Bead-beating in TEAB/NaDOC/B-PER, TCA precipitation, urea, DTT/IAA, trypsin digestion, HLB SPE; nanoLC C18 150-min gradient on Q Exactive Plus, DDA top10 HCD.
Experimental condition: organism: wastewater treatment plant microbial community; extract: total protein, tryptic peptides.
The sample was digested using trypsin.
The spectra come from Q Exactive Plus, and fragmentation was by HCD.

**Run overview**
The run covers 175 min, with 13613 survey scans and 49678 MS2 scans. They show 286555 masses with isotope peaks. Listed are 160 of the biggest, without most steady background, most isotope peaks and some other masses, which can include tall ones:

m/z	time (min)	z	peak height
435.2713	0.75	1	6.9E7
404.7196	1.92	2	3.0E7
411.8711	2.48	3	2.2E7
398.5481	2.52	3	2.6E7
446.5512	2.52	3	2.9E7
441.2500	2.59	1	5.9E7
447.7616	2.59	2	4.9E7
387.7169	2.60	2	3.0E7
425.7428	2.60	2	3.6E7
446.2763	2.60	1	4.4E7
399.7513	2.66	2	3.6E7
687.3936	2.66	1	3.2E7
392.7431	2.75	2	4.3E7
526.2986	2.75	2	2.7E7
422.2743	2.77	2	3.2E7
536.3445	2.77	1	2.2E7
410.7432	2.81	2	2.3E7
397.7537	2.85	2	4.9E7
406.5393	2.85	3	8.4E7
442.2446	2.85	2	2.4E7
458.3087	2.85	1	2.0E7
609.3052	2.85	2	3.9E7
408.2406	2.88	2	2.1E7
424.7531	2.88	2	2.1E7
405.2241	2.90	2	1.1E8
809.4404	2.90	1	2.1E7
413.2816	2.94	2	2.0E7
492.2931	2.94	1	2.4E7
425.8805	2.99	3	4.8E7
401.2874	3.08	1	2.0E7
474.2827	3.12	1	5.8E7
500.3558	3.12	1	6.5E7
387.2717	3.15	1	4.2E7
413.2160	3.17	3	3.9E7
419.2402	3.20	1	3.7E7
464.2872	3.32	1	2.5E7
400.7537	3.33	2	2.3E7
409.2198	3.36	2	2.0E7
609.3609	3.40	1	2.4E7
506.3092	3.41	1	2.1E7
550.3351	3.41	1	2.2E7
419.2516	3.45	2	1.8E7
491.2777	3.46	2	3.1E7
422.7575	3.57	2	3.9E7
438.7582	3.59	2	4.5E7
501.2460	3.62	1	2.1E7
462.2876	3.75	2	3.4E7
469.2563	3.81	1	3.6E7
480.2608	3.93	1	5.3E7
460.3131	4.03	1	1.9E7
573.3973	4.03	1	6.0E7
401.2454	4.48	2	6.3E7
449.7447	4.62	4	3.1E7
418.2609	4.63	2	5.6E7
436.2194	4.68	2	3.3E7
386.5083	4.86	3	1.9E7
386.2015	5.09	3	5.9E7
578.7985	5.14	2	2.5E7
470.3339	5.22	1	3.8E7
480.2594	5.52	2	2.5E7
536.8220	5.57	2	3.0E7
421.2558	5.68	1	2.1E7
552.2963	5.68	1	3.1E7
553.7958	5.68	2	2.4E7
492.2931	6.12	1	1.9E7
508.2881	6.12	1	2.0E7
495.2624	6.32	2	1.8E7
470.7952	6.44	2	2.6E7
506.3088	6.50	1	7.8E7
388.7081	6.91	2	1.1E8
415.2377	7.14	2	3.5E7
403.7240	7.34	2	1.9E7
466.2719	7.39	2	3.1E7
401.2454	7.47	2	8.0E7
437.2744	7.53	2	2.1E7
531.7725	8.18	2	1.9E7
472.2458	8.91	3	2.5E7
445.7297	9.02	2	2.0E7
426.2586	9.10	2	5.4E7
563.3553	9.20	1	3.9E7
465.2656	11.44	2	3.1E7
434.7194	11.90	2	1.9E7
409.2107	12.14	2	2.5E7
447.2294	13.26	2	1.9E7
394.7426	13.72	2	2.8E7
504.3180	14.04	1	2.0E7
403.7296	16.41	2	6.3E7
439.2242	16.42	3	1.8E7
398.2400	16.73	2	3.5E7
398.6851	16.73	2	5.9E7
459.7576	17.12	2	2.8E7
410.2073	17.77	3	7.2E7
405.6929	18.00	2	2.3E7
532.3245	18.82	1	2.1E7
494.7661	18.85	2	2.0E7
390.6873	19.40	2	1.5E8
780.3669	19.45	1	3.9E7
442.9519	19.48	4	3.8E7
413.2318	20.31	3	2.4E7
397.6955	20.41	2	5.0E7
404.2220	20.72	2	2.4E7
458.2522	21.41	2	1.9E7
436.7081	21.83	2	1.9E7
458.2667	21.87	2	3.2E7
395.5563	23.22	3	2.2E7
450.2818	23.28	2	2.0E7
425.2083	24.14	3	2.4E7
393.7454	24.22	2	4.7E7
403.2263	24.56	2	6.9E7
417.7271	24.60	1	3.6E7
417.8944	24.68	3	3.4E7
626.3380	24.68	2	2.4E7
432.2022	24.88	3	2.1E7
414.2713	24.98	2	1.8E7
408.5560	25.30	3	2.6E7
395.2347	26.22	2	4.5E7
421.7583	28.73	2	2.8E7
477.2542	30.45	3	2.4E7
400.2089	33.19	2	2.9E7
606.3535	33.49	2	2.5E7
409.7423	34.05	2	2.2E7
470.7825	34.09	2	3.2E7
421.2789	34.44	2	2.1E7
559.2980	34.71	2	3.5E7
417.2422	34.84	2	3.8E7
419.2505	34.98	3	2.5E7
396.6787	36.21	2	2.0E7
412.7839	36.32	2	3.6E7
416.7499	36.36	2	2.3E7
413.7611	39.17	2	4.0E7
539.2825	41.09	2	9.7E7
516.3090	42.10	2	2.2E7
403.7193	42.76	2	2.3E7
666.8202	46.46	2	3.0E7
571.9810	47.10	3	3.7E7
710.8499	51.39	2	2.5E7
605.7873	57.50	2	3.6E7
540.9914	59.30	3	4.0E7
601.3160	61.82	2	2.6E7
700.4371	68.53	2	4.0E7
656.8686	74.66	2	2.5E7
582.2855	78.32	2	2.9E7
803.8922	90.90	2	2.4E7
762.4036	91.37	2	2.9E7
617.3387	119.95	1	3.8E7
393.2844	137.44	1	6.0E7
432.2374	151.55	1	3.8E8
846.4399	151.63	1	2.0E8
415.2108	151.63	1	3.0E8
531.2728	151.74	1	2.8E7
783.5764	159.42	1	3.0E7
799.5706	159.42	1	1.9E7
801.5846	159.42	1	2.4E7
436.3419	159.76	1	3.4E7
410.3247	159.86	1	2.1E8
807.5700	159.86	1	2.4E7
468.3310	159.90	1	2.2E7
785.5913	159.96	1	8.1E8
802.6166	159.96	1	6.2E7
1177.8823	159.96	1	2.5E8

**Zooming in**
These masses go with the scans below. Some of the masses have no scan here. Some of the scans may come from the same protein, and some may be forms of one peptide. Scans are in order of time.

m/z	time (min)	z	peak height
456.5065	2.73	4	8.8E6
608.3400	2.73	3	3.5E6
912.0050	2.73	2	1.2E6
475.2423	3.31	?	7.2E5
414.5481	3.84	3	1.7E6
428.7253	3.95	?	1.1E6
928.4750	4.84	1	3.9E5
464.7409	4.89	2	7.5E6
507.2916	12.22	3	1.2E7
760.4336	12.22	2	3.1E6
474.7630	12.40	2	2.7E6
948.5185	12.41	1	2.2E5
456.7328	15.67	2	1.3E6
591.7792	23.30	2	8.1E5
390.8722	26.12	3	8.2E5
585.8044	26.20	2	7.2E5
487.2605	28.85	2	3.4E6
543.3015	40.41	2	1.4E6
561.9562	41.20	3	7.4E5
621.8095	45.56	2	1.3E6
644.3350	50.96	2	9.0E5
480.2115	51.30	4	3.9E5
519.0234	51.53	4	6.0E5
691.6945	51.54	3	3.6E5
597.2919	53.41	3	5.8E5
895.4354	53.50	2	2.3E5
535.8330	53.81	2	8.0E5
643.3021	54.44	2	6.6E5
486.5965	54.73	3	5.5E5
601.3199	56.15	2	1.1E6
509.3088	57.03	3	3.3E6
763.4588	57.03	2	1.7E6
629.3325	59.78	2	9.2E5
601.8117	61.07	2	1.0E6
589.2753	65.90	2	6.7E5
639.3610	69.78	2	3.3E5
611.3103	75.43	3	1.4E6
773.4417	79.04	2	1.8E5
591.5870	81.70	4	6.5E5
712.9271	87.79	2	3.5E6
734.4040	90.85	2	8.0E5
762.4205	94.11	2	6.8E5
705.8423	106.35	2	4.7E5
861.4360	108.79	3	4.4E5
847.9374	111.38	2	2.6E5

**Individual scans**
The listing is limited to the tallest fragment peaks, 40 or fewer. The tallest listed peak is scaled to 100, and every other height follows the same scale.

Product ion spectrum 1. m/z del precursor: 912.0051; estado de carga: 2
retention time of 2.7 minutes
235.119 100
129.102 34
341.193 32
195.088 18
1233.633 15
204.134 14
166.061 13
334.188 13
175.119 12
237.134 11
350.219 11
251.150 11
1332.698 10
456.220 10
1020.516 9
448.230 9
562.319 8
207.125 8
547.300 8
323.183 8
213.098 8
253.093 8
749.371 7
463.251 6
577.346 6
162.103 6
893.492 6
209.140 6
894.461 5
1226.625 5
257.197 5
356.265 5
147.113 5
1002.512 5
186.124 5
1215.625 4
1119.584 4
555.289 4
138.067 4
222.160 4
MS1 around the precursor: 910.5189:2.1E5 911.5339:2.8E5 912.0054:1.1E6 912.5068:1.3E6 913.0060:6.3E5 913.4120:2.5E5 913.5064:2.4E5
Plausible peptides:
1. LKPHINVGTIGHVDHGK as its M+1 isotope | strong, 90%
Assigned peaks: 129.102: y1-H2O, 341.193: y3, 1233.633: y12, 204.134: y2, 456.220: y4, 1020.516: y10, 323.183: y3-H2O, 749.371: y7, 147.113: y1, 1002.512: y10-H2O, 186.124: y2-H2O, 1215.625: y12-H2O, 1119.584: y11, 555.289: y5

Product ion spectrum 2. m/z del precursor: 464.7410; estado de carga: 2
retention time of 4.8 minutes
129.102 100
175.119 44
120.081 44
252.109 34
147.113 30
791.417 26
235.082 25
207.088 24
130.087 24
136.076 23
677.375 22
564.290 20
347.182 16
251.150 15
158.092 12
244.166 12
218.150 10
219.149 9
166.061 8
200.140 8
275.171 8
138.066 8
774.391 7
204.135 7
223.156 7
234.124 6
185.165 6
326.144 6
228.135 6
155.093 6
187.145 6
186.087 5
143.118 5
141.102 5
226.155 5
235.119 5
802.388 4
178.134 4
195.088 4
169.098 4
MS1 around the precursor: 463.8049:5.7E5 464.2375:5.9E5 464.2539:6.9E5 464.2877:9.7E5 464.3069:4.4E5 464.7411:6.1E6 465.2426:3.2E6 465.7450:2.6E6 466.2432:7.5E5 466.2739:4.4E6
Plausible peptides:
1. HNLGFGQR | very strong, 99%
Assigned peaks: 175.119: y1, 120.081: immonium F, 252.109: b2, 791.417: y7, 235.082: b2-NH3, 677.375: y6, 564.290: y5, 347.182: b3-H2O, 158.092: y1-NH3, 200.140: int NL-CO, 774.391: y7-NH3, 228.135: int NL, 186.087: int GQ

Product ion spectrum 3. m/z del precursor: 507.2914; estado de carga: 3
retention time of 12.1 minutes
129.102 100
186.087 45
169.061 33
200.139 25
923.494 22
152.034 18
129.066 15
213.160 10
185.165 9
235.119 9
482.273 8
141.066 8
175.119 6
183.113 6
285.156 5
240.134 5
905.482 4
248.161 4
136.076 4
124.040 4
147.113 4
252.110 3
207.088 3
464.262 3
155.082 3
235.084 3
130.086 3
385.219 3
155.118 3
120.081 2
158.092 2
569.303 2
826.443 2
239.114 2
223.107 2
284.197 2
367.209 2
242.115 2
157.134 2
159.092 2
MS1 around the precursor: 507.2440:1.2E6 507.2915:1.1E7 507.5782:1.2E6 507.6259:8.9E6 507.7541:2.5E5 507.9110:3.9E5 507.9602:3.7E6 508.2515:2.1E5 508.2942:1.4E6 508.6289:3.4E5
Plausible peptides:
1. GQVLAKPGSISPHTK | very strong, 99%
Assigned peaks: 129.102: y1-H2O, 186.087: b2, 169.061: b2-NH3, 923.494: y9, 482.273: y4, 285.156: b3, 905.482: y9-H2O, 248.161: y2, 147.113: y1, 464.262: y4-H2O, 130.086: y1-NH3, 385.219: y3, 158.092: a2, 569.303: y5, 826.443: y8, 284.197: int VLA, 367.209: y3-H2O, 242.115: int PGS

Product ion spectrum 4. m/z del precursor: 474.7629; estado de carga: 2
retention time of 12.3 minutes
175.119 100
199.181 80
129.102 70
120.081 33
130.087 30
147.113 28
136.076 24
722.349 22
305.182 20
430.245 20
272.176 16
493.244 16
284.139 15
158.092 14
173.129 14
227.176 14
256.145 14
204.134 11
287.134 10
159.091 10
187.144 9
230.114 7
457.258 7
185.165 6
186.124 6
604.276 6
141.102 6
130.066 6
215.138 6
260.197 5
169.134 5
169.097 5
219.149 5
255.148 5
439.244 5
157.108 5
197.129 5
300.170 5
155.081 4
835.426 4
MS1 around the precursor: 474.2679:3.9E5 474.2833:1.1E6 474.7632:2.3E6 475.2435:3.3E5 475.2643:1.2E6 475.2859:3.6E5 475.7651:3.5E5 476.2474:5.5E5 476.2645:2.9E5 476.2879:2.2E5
Plausible peptides:
1. IITQGMTGK | strong, 95%
Assigned peaks: 199.181: a2, 129.102: y1-H2O, 130.087: y1-NH3, 147.113: y1, 722.349: y7, 305.182: y3, 493.244: y5, 227.176: b2, 204.134: y2, 287.134: int TQG, 186.124: y2-H2O, 604.276: y6-NH3, 835.426: y8

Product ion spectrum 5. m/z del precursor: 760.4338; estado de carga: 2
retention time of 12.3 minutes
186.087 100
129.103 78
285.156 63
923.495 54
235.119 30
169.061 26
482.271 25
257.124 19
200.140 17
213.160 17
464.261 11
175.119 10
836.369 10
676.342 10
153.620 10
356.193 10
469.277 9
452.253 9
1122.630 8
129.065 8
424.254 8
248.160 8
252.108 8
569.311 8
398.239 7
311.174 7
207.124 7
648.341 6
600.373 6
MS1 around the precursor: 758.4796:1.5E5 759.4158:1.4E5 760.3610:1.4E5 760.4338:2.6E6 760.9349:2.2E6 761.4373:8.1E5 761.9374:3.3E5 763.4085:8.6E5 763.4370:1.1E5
Same neutral mass as scan 3, at another charge and at about the same time. The peaks in common include that scan's b2, b3, y2, y4, y5 and y9.
Plausible peptides:
1. GQVLAKPGSISPHTK | very strong, 99%
Assigned peaks: 186.087: b2, 129.103: y1-H2O, 285.156: b3, 923.495: y9, 235.119: int PH, 169.061: b2-NH3, 482.271: y4, 200.140: int AK, 213.160: int VL, 464.261: y4-H2O, 469.277: b5, 452.253: b5-NH3, 1122.630: y11, 248.160: y2, 569.311: y5, 398.239: b4, 207.124: int PH-CO

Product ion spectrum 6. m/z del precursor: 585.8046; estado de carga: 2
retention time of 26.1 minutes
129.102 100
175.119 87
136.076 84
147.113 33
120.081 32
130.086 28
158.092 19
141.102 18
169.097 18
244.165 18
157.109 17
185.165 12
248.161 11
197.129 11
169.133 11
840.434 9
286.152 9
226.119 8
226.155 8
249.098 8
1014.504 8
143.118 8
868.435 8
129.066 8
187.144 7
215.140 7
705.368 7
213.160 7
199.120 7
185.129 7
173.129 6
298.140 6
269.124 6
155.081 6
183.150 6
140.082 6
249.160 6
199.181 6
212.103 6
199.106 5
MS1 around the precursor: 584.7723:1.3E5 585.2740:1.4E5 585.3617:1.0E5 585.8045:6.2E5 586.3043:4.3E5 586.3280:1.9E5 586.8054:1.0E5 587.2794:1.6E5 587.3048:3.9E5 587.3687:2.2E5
Plausible peptides:
1. RSSLFGGYQR | very strong, 99%
Assigned peaks: 175.119: y1, 136.076: immonium Y, 120.081: immonium F, 158.092: y1-NH3, 157.109: y1-H2O, 840.434: y7, 286.152: y2-NH3, 1014.504: y9, 868.435: b8, 705.368: b7

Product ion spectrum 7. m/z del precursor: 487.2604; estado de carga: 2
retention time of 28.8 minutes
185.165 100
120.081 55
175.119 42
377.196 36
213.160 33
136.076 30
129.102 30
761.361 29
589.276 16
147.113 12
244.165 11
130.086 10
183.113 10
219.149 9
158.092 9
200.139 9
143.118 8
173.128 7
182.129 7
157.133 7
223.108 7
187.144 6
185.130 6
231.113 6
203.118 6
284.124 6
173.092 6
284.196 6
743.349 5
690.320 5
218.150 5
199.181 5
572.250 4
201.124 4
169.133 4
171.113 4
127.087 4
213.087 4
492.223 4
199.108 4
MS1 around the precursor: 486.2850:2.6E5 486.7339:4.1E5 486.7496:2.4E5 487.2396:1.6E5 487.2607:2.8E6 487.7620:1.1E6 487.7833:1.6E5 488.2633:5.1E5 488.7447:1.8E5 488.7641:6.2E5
Plausible peptides:
1. VIATPDAMR | very strong, 99%
Assigned peaks: 185.165: a2, 175.119: y1, 377.196: y3, 213.160: b2, 761.361: y7, 589.276: y5, 158.092: y1-NH3, 157.133: int IA-CO, 185.130: int IA, 284.124: int PDA, 173.092: int AT, 284.196: b3, 743.349: y7-H2O, 690.320: y6, 572.250: y5-NH3, 171.113: int TP-CO, 213.087: int PD, 492.223: y4, 199.108: int TP

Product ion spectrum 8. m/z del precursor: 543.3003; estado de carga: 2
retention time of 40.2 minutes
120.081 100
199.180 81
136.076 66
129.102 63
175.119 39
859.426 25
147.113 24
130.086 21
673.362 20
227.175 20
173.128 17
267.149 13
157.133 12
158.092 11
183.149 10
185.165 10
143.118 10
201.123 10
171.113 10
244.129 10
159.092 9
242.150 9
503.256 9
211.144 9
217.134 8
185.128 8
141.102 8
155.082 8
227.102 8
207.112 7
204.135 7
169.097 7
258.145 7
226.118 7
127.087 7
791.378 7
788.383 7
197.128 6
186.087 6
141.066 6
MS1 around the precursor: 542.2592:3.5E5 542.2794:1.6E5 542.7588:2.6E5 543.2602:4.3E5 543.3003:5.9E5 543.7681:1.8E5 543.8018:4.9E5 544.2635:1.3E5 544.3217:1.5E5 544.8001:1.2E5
Plausible peptides:
1. LIADGLAAGER | very strong, 99%
Assigned peaks: 199.180: a2, 175.119: y1, 859.426: y9, 673.362: y7, 227.175: b2, 158.092: y1-NH3, 242.150: int GLA, 503.256: y5, 788.383: y8

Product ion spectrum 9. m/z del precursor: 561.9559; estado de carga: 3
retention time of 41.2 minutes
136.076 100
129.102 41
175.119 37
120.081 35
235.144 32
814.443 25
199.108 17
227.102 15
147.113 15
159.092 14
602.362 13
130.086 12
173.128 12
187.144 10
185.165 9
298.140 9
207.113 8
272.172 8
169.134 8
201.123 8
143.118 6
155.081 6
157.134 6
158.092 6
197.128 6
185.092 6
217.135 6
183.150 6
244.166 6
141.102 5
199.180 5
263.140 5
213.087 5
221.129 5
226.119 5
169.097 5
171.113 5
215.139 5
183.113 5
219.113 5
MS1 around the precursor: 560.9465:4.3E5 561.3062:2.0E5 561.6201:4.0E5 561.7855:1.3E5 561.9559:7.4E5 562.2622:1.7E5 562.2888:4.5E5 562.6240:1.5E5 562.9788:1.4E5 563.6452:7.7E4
Plausible peptides:
1. VYPEAATHPDNSIIR as its M+1 isotope | moderate, 70%
Assigned peaks: 136.076: immonium Y, 175.119: y1, 235.144: a2, 814.443: y7, 199.108: int PE-CO, 227.102: int PE, 602.362: y5, 173.128: int SI-CO, 298.140: int PEA, 201.123: int SI, 158.092: y1-NH3, 185.092: int PD-CO, 263.140: b2, 213.087: int PD, 183.113: int SI-H2O

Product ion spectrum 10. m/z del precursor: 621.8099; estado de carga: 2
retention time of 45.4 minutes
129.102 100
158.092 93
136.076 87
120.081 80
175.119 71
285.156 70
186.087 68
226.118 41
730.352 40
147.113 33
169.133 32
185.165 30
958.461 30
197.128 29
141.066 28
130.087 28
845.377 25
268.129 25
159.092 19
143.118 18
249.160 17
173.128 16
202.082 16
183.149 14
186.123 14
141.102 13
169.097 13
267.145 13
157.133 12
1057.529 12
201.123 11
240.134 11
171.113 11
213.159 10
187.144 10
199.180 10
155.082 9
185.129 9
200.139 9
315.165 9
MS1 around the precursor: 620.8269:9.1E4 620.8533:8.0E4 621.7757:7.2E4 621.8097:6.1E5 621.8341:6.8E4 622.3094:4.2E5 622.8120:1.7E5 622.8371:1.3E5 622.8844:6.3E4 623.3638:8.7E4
Plausible peptides:
1. NAVIDYQTYR | very strong, 99%
Assigned peaks: 158.092: a2, 136.076: immonium Y, 175.119: y1, 285.156: b3, 186.087: b2, 730.352: y5, 185.165: int VI-CO, 958.461: y7, 845.377: y6, 268.129: b3-NH3, 143.118: int AV-CO, 267.145: b3-H2O, 1057.529: y8, 171.113: int AV, 213.159: int VI

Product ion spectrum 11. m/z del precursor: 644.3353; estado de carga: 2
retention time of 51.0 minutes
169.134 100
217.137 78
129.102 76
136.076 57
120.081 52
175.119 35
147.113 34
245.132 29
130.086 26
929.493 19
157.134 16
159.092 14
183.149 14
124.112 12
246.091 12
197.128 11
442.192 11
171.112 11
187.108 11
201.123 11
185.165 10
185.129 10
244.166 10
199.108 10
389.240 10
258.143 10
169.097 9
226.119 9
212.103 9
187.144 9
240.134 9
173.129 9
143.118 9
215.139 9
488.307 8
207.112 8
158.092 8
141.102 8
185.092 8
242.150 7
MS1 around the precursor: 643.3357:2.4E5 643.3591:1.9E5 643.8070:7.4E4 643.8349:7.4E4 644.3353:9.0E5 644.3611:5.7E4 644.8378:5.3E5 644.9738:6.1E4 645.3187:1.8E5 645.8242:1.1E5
Plausible peptides:
1. IMNPTQDVLEK | very strong, 99%
Assigned peaks: 217.137: a2, 129.102: y1-H2O, 147.113: y1, 245.132: b2, 130.086: y1-NH3, 929.493: y8, 442.192: int PTQD, 389.240: y3, 258.143: y2-H2O, 488.307: y4

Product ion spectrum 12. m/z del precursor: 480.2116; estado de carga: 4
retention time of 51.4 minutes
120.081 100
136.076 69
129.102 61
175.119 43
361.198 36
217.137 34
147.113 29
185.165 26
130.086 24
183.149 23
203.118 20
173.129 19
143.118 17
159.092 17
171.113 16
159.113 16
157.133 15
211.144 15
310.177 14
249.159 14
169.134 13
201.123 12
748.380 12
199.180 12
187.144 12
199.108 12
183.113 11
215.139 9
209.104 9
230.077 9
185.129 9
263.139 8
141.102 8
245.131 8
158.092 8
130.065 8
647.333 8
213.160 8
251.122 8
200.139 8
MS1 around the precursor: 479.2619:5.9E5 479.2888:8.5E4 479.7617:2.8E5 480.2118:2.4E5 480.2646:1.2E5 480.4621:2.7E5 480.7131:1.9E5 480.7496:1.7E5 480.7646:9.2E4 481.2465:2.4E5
Plausible peptides:
1. MDNYLMAHDDDALHTR | weak, 60%
Assigned peaks: 136.076: immonium Y, 175.119: y1, 158.092: y1-NH3

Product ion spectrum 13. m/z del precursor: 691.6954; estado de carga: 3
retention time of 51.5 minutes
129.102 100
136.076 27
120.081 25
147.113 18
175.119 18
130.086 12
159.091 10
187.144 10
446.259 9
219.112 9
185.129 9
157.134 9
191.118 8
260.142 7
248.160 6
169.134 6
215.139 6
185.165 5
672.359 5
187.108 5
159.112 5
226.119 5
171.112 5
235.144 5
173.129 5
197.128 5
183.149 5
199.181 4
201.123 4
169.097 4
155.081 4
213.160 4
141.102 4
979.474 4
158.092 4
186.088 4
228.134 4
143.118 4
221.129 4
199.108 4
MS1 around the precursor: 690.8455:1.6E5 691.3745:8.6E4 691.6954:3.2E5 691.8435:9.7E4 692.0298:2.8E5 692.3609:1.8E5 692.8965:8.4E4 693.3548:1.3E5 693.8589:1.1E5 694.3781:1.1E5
Plausible peptides:
1. MKLETLAVHAGYSPEPTTK | strong, 90%
Assigned peaks: 129.102: y1-H2O, 136.076: immonium Y, 147.113: y1, 130.086: y1-NH3, 446.259: y4, 260.142: b2, 248.160: y2, 672.359: y6, 979.474: y9

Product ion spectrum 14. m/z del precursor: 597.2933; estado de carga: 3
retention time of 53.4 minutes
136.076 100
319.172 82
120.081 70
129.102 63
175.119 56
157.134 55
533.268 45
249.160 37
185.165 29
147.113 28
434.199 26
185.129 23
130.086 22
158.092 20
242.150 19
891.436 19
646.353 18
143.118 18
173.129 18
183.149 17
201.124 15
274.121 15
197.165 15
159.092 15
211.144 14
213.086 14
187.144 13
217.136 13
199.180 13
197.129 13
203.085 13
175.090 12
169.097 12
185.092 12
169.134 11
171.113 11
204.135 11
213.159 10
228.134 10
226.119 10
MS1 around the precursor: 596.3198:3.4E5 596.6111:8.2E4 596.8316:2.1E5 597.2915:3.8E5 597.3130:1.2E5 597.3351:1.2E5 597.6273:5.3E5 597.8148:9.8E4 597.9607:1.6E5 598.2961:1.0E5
Plausible peptides:
1. YIGGHGNSIGGMIVDSGR | strong, 90%
Assigned peaks: 136.076: immonium Y, 319.172: y3, 175.119: y1, 533.268: y5, 249.160: a2, 434.199: y4, 158.092: y1-NH3, 891.436: y9, 646.353: y6, 228.134: int IGG

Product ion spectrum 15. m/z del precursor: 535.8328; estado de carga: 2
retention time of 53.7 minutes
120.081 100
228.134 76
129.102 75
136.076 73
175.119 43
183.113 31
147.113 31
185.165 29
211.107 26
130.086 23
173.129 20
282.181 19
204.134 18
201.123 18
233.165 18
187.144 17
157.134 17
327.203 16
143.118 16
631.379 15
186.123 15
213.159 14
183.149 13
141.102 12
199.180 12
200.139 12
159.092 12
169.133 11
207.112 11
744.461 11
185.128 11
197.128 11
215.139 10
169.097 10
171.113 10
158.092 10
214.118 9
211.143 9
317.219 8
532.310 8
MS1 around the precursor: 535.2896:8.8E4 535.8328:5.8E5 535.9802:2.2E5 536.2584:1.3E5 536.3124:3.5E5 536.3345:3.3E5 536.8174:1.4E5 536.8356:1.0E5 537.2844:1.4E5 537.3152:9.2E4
Plausible peptides:
1. LNVLVNTLGK | very strong, 99%
Assigned peaks: 228.134: b2, 129.102: y1-H2O, 147.113: y1, 211.107: b2-NH3, 130.086: y1-NH3, 204.134: y2, 327.203: b3, 631.379: y6, 186.123: y2-H2O, 200.139: a2, 744.461: y7, 317.219: y3, 532.310: y5

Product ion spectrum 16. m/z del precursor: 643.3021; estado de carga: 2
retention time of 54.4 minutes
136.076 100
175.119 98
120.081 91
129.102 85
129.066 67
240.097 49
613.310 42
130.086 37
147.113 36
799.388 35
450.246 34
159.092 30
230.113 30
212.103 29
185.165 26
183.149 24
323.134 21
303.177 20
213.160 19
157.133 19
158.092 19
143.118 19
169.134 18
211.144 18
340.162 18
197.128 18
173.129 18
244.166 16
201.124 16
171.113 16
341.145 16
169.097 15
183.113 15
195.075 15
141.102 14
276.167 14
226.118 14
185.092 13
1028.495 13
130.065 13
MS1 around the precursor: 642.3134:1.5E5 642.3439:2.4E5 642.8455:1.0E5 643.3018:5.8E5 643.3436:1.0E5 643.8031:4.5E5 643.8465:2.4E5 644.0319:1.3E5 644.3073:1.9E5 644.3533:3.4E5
Plausible peptides:
1. EQTQWYFQR | very strong, 98%
Assigned peaks: 136.076: immonium Y, 175.119: y1, 120.081: immonium F, 240.097: b2-H2O, 613.310: y4, 799.388: y5, 450.246: y3, 159.092: immonium W, 230.113: a2, 303.177: y2, 158.092: y1-NH3, 341.145: b3-H2O, 1028.495: y7

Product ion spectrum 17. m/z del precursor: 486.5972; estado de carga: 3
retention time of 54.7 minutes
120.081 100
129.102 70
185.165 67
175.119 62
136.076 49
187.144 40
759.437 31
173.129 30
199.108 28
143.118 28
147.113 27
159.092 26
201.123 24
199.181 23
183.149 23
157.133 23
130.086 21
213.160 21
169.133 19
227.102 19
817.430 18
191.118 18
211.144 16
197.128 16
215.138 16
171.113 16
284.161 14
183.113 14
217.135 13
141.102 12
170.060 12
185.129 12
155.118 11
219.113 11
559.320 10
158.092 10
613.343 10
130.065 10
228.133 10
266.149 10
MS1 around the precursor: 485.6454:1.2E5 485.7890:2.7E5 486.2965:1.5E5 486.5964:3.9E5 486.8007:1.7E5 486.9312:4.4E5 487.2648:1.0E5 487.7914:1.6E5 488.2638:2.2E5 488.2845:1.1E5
Plausible peptides:
1. LSTLPEGFTLHSR | strong, 90%
Assigned peaks: 120.081: immonium F, 175.119: y1, 173.129: a2, 201.123: b2, 817.430: y7, 284.161: b3-H2O, 183.113: b2-H2O, 158.092: y1-NH3, 613.343: y5

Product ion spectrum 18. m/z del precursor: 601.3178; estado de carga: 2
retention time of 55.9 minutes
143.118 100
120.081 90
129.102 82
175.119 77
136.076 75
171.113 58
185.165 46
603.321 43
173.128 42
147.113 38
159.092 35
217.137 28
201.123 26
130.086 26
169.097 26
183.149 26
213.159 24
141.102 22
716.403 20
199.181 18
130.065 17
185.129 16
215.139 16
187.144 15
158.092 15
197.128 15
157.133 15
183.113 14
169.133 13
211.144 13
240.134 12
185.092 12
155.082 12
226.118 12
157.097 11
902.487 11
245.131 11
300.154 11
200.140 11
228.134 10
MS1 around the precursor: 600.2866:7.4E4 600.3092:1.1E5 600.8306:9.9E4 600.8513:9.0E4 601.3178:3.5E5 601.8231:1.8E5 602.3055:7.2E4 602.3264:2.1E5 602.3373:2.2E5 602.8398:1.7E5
Plausible peptides:
1. AVEWLSANGVR | very strong, 99%
Assigned peaks: 143.118: a2, 175.119: y1, 171.113: b2, 603.321: y6, 159.092: immonium W, 716.403: y7, 158.092: y1-NH3, 902.487: y8, 300.154: b3

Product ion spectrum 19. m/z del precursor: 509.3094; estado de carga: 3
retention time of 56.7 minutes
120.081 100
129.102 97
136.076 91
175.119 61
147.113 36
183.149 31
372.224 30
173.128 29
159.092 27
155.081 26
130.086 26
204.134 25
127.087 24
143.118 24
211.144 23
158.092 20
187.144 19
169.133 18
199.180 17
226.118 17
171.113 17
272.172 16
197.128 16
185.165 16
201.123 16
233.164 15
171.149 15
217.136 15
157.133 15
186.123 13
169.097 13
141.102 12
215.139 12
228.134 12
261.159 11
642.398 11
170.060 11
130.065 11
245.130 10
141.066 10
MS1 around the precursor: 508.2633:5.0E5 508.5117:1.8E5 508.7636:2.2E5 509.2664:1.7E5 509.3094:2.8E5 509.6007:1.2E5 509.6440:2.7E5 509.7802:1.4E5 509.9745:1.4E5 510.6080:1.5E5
Plausible peptides:
1. KPIVGFIAGVTAPAGK | strong, 90%
Assigned peaks: 120.081: immonium F, 129.102: y1-H2O, 147.113: y1, 372.224: y4, 130.086: y1-NH3, 204.134: y2, 211.144: b4-NH3²⁺, 226.118: int PAG, 186.123: y2-H2O, 228.134: int AGV, 642.398: b6

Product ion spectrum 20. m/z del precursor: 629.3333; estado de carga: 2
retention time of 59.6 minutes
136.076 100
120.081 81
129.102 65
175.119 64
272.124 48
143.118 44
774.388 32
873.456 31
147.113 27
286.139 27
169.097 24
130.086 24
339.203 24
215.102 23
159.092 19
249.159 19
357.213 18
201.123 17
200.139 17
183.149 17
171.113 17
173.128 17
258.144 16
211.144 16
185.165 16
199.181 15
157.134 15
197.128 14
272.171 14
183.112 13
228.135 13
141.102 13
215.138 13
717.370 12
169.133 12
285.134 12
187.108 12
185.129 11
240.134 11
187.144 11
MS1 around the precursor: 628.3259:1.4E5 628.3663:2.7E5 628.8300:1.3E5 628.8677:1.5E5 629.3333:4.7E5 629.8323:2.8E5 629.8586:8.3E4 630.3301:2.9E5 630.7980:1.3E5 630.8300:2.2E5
Plausible peptides:
1. VDGIVGPATWSR | very strong, 99%
Assigned peaks: 175.119: y1, 272.124: b3, 774.388: y7, 873.456: y8, 286.139: int DGI, 215.102: b2, 159.092: immonium W, 717.370: y6, 187.108: a2

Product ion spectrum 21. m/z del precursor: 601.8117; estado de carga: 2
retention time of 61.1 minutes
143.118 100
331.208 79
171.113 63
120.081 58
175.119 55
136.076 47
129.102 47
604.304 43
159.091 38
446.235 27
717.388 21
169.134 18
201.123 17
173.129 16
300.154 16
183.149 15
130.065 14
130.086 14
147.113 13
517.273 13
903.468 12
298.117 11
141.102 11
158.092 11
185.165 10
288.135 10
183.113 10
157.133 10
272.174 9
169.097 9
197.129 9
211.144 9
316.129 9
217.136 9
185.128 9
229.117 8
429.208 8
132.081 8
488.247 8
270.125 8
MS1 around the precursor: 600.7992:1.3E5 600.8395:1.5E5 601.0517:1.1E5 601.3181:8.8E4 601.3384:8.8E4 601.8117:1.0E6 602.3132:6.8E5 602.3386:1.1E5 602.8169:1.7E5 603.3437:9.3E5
Against scan 18, this peptide measures about 0.99 Da heavier. Shared peaks include that scan's b2, b3 and y1. Moved by the same mass: that scan's y6 to 604.304, y7 to 717.388, y8 to 903.468.
Plausible peptides:
1. AVEWLSAN(deam)GVR | very strong, 99%
Assigned peaks: 143.118: a2, 331.208: y3, 171.113: b2, 175.119: y1, 604.304: y6, 159.091: immonium W, 446.235: y4, 717.388: y7, 201.123: int LS, 173.129: int LS-CO, 300.154: b3, 517.273: y5, 903.468: y8, 298.117: int EW-H2O, 158.092: y1-NH3, 288.135: int EW-CO, 183.113: int LS-H2O, 316.129: int EW, 229.117: int VE, 429.208: y4-NH3

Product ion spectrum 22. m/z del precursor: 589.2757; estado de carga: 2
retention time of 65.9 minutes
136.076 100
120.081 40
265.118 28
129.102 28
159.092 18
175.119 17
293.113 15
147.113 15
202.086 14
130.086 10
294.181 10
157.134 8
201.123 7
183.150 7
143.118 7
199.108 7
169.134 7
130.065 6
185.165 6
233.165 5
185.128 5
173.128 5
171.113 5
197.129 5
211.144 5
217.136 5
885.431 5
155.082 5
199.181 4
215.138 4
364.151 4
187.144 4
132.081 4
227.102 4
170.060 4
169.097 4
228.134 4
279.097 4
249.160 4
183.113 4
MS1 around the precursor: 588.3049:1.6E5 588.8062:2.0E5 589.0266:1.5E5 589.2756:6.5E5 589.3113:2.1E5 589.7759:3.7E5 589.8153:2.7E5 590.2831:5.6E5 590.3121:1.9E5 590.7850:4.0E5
Plausible peptides:
1. YEALYDEFK | strong, 95%
Assigned peaks: 136.076: immonium Y, 120.081: immonium F, 265.118: a2, 129.102: y1-H2O, 293.113: b2, 147.113: y1, 130.086: y1-NH3, 294.181: y2, 157.134: int AL-CO, 185.128: int AL, 885.431: y7, 364.151: b3, 279.097: int YD

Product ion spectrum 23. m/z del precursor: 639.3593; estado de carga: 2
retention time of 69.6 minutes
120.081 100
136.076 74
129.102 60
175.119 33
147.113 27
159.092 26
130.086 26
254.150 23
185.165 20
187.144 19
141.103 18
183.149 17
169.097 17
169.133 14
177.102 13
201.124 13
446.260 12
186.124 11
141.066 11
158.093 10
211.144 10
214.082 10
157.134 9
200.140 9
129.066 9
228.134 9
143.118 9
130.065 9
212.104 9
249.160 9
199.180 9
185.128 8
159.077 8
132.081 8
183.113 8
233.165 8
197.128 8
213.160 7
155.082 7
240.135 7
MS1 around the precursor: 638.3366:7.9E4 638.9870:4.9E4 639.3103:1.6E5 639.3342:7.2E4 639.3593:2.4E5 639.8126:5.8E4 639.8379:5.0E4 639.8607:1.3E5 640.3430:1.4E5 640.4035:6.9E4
Plausible peptides:
1. GTLAYNLVLGEK | strong, 90%
Assigned peaks: 136.076: immonium Y, 129.102: y1-H2O, 147.113: y1, 130.086: y1-NH3, 254.150: b3-H2O, 446.260: y4, 141.066: b2-H2O, 159.077: b2

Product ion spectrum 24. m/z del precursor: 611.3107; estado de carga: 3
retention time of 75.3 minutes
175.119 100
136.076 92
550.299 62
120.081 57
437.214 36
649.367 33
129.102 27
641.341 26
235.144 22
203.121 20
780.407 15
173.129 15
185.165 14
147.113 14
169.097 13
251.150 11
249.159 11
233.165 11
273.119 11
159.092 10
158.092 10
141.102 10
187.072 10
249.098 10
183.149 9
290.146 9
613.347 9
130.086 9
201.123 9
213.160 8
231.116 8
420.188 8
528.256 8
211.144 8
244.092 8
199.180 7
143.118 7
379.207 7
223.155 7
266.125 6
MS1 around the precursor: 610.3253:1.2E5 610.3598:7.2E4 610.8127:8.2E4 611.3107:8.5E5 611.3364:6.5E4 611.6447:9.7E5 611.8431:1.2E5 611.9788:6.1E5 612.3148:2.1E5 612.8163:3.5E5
Plausible peptides:
1. YVQHLPAGGEMVLFDR | very strong, 99%
Assigned peaks: 175.119: y1, 136.076: immonium Y, 550.299: y4, 120.081: immonium F, 437.214: y3, 649.367: y5, 641.341: b5, 235.144: a2, 203.121: int MV-CO, 780.407: y6, 185.165: int VL-CO, 169.097: int PA, 251.150: int HL, 273.119: y2-NH3, 158.092: y1-NH3, 141.102: int PA-CO, 187.072: int GE, 183.149: int LP-CO, 290.146: y2, 613.347: a5, 213.160: int VL, 231.116: int MV, 420.188: y3-NH3, 528.256: b4, 211.144: int LP, 244.092: int GGE, 379.207: int QHL, 223.155: int HL-CO, 266.125: int QH

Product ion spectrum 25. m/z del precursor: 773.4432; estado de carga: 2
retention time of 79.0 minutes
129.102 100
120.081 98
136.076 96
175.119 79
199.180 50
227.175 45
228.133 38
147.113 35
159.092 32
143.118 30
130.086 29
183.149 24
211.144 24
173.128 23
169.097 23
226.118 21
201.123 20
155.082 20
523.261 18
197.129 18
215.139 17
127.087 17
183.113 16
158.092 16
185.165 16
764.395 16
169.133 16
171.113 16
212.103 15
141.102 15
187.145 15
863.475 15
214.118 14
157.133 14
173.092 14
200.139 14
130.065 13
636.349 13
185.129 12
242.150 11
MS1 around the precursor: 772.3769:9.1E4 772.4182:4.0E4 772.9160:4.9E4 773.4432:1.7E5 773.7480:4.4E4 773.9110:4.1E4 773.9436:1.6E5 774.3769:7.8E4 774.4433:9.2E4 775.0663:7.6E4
Plausible peptides:
1. LLATGNLVQLGYGAR | strong, 90%
Assigned peaks: 136.076: immonium Y, 175.119: y1, 199.180: a2, 227.175: b2, 523.261: y5, 158.092: y1-NH3, 764.395: y7, 863.475: y8, 636.349: y6

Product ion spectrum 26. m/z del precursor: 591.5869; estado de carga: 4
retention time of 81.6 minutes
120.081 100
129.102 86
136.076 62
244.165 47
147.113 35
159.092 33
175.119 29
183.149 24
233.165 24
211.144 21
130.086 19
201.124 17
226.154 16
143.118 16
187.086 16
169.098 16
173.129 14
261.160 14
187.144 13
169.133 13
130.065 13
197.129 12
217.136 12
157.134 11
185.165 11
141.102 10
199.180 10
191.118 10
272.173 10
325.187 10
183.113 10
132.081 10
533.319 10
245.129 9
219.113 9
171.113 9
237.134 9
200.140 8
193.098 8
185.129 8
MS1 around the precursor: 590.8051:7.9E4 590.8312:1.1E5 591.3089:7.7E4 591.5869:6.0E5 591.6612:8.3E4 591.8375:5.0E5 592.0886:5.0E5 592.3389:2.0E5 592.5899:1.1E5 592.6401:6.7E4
Plausible peptides:
1. KPAVHVTPLNHIGLWIDDLPK | weak, 60%
Assigned peaks: 129.102: y1-H2O, 244.165: y2, 147.113: y1, 159.092: immonium W, 130.086: y1-NH3, 226.154: b2, 533.319: b5

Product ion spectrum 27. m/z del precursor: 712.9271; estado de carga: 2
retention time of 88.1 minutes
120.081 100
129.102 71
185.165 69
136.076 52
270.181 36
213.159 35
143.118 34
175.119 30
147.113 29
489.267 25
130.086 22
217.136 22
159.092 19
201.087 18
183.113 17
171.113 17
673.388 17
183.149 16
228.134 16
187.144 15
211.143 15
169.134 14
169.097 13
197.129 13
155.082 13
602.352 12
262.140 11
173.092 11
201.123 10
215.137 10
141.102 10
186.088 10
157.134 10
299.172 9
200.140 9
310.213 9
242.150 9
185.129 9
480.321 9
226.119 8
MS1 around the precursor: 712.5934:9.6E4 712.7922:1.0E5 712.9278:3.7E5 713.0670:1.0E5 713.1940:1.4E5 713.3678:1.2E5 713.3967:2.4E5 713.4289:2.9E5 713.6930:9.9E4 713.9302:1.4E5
Plausible peptides:
1. VLGIQQIAIGGLDK | moderate, 75%
Assigned peaks: 129.102: y1-H2O, 185.165: a2, 270.181: b3, 213.159: b2, 147.113: y1, 489.267: y5, 130.086: y1-NH3, 673.388: y7, 228.134: int IGG, 602.352: y6, 262.140: y2, 299.172: int GIQ, 242.150: int AIG

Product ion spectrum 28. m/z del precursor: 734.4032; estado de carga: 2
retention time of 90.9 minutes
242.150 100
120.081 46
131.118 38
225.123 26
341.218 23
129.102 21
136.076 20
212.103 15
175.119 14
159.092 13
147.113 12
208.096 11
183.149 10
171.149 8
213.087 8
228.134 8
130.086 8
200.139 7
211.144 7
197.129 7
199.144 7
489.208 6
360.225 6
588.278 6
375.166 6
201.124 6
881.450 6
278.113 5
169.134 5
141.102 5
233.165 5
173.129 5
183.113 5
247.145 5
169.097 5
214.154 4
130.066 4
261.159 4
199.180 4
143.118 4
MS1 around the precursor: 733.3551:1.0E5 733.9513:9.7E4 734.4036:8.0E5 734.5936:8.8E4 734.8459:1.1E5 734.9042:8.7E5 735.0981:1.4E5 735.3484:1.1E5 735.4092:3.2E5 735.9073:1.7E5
Plausible peptides:
1. LQVVFFPNYNVK | strong, 90%
Assigned peaks: 242.150: b2, 120.081: immonium F, 225.123: b2-NH3, 341.218: b3, 129.102: y1-H2O, 136.076: immonium Y, 212.103: int PN, 147.113: y1, 171.149: int VV-CO, 228.134: int QV, 130.086: y1-NH3, 200.139: int QV-CO, 199.144: int VV, 489.208: int PNYN, 360.225: y3, 588.278: int PNYNV, 375.166: int PNY, 881.450: y7, 278.113: int NY, 247.145: int VF, 214.154: a2

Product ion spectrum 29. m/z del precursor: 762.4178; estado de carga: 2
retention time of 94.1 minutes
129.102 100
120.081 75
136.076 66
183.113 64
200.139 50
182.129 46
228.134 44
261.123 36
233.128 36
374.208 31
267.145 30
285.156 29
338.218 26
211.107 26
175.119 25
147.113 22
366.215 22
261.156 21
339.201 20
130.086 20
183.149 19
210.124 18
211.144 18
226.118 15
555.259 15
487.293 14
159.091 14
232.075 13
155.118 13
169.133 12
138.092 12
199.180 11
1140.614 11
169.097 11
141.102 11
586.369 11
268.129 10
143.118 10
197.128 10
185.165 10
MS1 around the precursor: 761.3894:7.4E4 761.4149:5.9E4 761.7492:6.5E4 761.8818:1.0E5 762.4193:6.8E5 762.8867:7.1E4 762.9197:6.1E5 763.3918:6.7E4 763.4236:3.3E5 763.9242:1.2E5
Plausible peptides:
1. QVGVPYIIVYMNK | very strong, 99%
Assigned peaks: 129.102: y1-H2O, 136.076: immonium Y, 200.139: a2, 228.134: b2, 374.208: int PYI, 267.145: b3-H2O, 285.156: b3, 211.107: b2-NH3, 147.113: y1, 366.215: b4-H2O, 261.156: y2, 130.086: y1-NH3, 210.124: b2-H2O, 555.259: y4, 487.293: int PYII, 1140.614: y9, 268.129: b3-NH3

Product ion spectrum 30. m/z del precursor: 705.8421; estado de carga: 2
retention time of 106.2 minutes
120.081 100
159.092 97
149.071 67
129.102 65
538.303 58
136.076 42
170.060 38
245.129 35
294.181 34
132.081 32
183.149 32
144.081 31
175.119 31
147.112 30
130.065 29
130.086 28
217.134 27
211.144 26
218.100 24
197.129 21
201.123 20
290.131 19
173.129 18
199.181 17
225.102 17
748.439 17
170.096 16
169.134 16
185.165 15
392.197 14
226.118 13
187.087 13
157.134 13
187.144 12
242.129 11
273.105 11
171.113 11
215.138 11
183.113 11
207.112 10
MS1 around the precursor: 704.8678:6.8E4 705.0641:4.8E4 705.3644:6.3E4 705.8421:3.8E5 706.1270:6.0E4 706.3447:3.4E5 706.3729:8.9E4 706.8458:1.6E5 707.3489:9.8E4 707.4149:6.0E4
Plausible peptides:
1. WMDTEPLPFFK | strong, 90%
Assigned peaks: 120.081: immonium F, 159.092: immonium W, 129.102: y1-H2O, 538.303: y4, 294.181: y2, 147.112: y1, 130.086: y1-NH3, 290.131: a2, 748.439: y6, 392.197: int PFF

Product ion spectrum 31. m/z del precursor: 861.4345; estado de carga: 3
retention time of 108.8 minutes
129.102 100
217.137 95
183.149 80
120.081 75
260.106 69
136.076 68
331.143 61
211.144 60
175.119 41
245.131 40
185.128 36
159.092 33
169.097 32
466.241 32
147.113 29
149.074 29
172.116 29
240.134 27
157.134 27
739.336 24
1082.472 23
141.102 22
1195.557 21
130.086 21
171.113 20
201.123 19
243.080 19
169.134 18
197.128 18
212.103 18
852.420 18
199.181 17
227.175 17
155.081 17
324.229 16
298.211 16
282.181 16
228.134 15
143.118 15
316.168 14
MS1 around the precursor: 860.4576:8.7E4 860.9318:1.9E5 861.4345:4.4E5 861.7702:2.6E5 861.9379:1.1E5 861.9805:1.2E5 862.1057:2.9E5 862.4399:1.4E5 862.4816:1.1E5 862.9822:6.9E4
Plausible peptides:
1. MQALLAEKPTSNDYLALDQFWK | weak, 60%
Assigned peaks: 129.102: y1-H2O, 120.081: immonium F, 260.106: b2, 136.076: immonium Y, 331.143: b3, 159.092: immonium W, 147.113: y1, 130.086: y1-NH3, 243.080: b2-NH3, 298.211: int ALL, 316.168: y2-NH3

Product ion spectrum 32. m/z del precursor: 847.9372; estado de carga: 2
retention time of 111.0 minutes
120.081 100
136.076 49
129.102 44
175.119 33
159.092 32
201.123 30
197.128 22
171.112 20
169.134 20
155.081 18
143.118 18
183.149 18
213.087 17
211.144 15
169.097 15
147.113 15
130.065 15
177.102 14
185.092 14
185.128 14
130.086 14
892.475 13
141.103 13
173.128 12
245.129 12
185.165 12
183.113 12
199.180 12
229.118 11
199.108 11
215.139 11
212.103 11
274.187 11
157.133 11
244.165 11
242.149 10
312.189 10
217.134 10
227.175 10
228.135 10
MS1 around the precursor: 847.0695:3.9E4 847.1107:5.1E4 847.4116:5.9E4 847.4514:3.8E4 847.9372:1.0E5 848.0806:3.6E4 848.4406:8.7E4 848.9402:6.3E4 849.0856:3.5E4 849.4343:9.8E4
Plausible peptides: no reliable match

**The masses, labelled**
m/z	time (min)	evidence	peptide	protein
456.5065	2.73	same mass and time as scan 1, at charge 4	LKPHINVGTIGHVDHGK as its M+1 isotope	a variant or close relative of Elongation factor Tu (A0A1H9HR21)
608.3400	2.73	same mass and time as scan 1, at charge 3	LKPHINVGTIGHVDHGK as its M+1 isotope	a variant or close relative of Elongation factor Tu (A0A1H9HR21)
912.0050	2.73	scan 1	LKPHINVGTIGHVDHGK as its M+1 isotope	a variant or close relative of Elongation factor Tu (A0A1H9HR21)
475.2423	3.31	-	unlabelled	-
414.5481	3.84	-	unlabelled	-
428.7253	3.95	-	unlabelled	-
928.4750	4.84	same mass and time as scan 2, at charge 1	HNLGFGQR	Glutathione-dependent peroxiredoxin (A0ABX1TWH4)
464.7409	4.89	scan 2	HNLGFGQR	Glutathione-dependent peroxiredoxin (A0ABX1TWH4)
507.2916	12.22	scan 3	GQVLAKPGSISPHTK	Elongation factor Tu (A0A1H9HR21)
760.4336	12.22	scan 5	GQVLAKPGSISPHTK	Elongation factor Tu (A0A1H9HR21)
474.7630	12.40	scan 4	IITQGMTGK	a variant or close relative of sucD
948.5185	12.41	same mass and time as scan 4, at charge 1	IITQGMTGK	a variant or close relative of sucD
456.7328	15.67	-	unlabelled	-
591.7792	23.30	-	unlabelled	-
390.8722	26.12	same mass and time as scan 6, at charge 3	RSSLFGGYQR	Outer membrane protein (Porin) (A0A1H5RK72)
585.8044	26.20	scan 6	RSSLFGGYQR	Outer membrane protein (Porin) (A0A1H5RK72)
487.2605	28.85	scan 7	VIATPDAMR	rplA
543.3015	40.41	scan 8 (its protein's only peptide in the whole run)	LIADGLAAGER	atpF (rests on one peptide)
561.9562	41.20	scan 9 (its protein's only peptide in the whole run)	VYPEAATHPDNSIIR as its M+1 isotope (uncertain)	Putative Nitrite reductase (NO-forming) (R4Z731), if the peptide is right (rests on one peptide)
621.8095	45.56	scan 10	NAVIDYQTYR	Peptidoglycan-binding domain 1 protein (R4Z550)
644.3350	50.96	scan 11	IMNPTQDVLEK	O-acetylhomoserine sulfhydrylase (A0A5S4EI21)
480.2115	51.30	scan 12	MDNYLMAHDDDALHTR (uncertain)	Cytochrome P450 (A0A1H5XYX0), if the peptide is right
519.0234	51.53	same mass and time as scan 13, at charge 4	MKLETLAVHAGYSPEPTTK	O-acetylhomoserine sulfhydrylase (A0A5S4EI21)
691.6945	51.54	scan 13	MKLETLAVHAGYSPEPTTK	O-acetylhomoserine sulfhydrylase (A0A5S4EI21)
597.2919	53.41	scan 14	YIGGHGNSIGGMIVDSGR	O-acetylhomoserine sulfhydrylase (A0A5S4EI21)
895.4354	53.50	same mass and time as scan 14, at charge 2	YIGGHGNSIGGMIVDSGR	O-acetylhomoserine sulfhydrylase (A0A5S4EI21)
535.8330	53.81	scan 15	LNVLVNTLGK	oxoglutarate dehydrogenase (succinyl-transferring) (A0ABX1TUT0)
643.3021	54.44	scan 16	EQTQWYFQR	ADP/GDP-polyphosphate phosphotransferase (A0A5S4ETJ6)
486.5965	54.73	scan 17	LSTLPEGFTLHSR	oxoglutarate dehydrogenase (succinyl-transferring) (A0ABX1TUT0)
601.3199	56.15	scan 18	AVEWLSANGVR	Lactoylglutathione lyase (A0A6A7RQF7)
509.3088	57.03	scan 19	KPIVGFIAGVTAPAGK	sucD
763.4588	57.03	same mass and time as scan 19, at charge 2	KPIVGFIAGVTAPAGK	sucD
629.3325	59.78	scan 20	VDGIVGPATWSR	Peptidoglycan-binding domain 1 protein (R4Z550)
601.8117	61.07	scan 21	AVEWLSAN(deam)GVR	Lactoylglutathione lyase (A0A6A7RQF7)
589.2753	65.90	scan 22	YEALYDEFK	Glutathione-dependent peroxiredoxin (A0ABX1TWH4)
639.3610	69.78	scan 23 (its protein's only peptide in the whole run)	GTLAYNLVLGEK	pal (rests on one peptide)
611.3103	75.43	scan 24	YVQHLPAGGEMVLFDR	ADP/GDP-polyphosphate phosphotransferase (A0A5S4ETJ6)
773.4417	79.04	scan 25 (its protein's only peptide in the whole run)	LLATGNLVQLGYGAR	Cyanophycin synthase (A0A5S4EJF0) (rests on one peptide)
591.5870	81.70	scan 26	KPAVHVTPLNHIGLWIDDLPK (uncertain)	Lactoylglutathione lyase (A0A6A7RQF7), if the peptide is right
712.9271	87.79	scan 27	VLGIQQIAIGGLDK (uncertain)	-
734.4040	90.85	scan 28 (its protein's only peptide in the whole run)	LQVVFFPNYNVK	Alpha-1,4 glucan phosphorylase (A0A080M6Y5) (rests on one peptide)
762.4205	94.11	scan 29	QVGVPYIIVYMNK	Elongation factor Tu (A0A1H9HR21)
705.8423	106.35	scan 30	WMDTEPLPFFK	Cytochrome P450 (A0A1H5XYX0)
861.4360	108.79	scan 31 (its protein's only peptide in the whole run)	MQALLAEKPTSNDYLALDQFWK (uncertain)	Uncharacterized protein (A0ABM8QLM9), if the peptide is right (rests on one peptide)
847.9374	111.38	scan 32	unlabelled	-

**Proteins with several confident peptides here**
- Scans 1, 3, 5 and 29: 3 peptides of Elongation factor Tu (C8R28_10961, A0A1H9HR21, Nitrosomonas ureae) or of its close relatives.
- Scans 2 and 22: 2 peptides of Glutathione-dependent peroxiredoxin (E4Q23_05025, A0ABX1TWH4, Candidatus Accumulibacter). These scans cover residues 62-70 and 121-128 of its 174 residues.
- Scans 4 and 19: 2 peptides of Succinate--CoA ligase [ADP-forming] subunit alpha (sucD, A0A5S4EK26, Candidatus Accumulibacter) or of its close relatives.
- Scans 10 and 20: 2 peptides of Peptidoglycan-binding domain 1 protein (BN381_40045, R4Z550, Candidatus Neomicrothrix). These scans cover residues 41-50 and 64-75 of its 147 residues.
- Scans 11, 13 and 14: 3 peptides of O-acetylhomoserine sulfhydrylase (ACCUM_2828, A0A5S4EI21, Candidatus Accumulibacter). These scans cover residues 1-19, 55-65 and 205-222 of its 426 residues.
- Scans 15 and 17: 2 peptides of oxoglutarate dehydrogenase (succinyl-transferring) (E4Q23_05240, A0ABX1TUT0, Candidatus Accumulibacter). These scans cover residues 263-272 and 562-574 of its 946 residues.
- Scans 16 and 24: 2 peptides of ADP/GDP-polyphosphate phosphotransferase (ACCUM_0686, A0A5S4ETJ6, Candidatus Accumulibacter). These scans cover residues 172-196 of its 357 residues.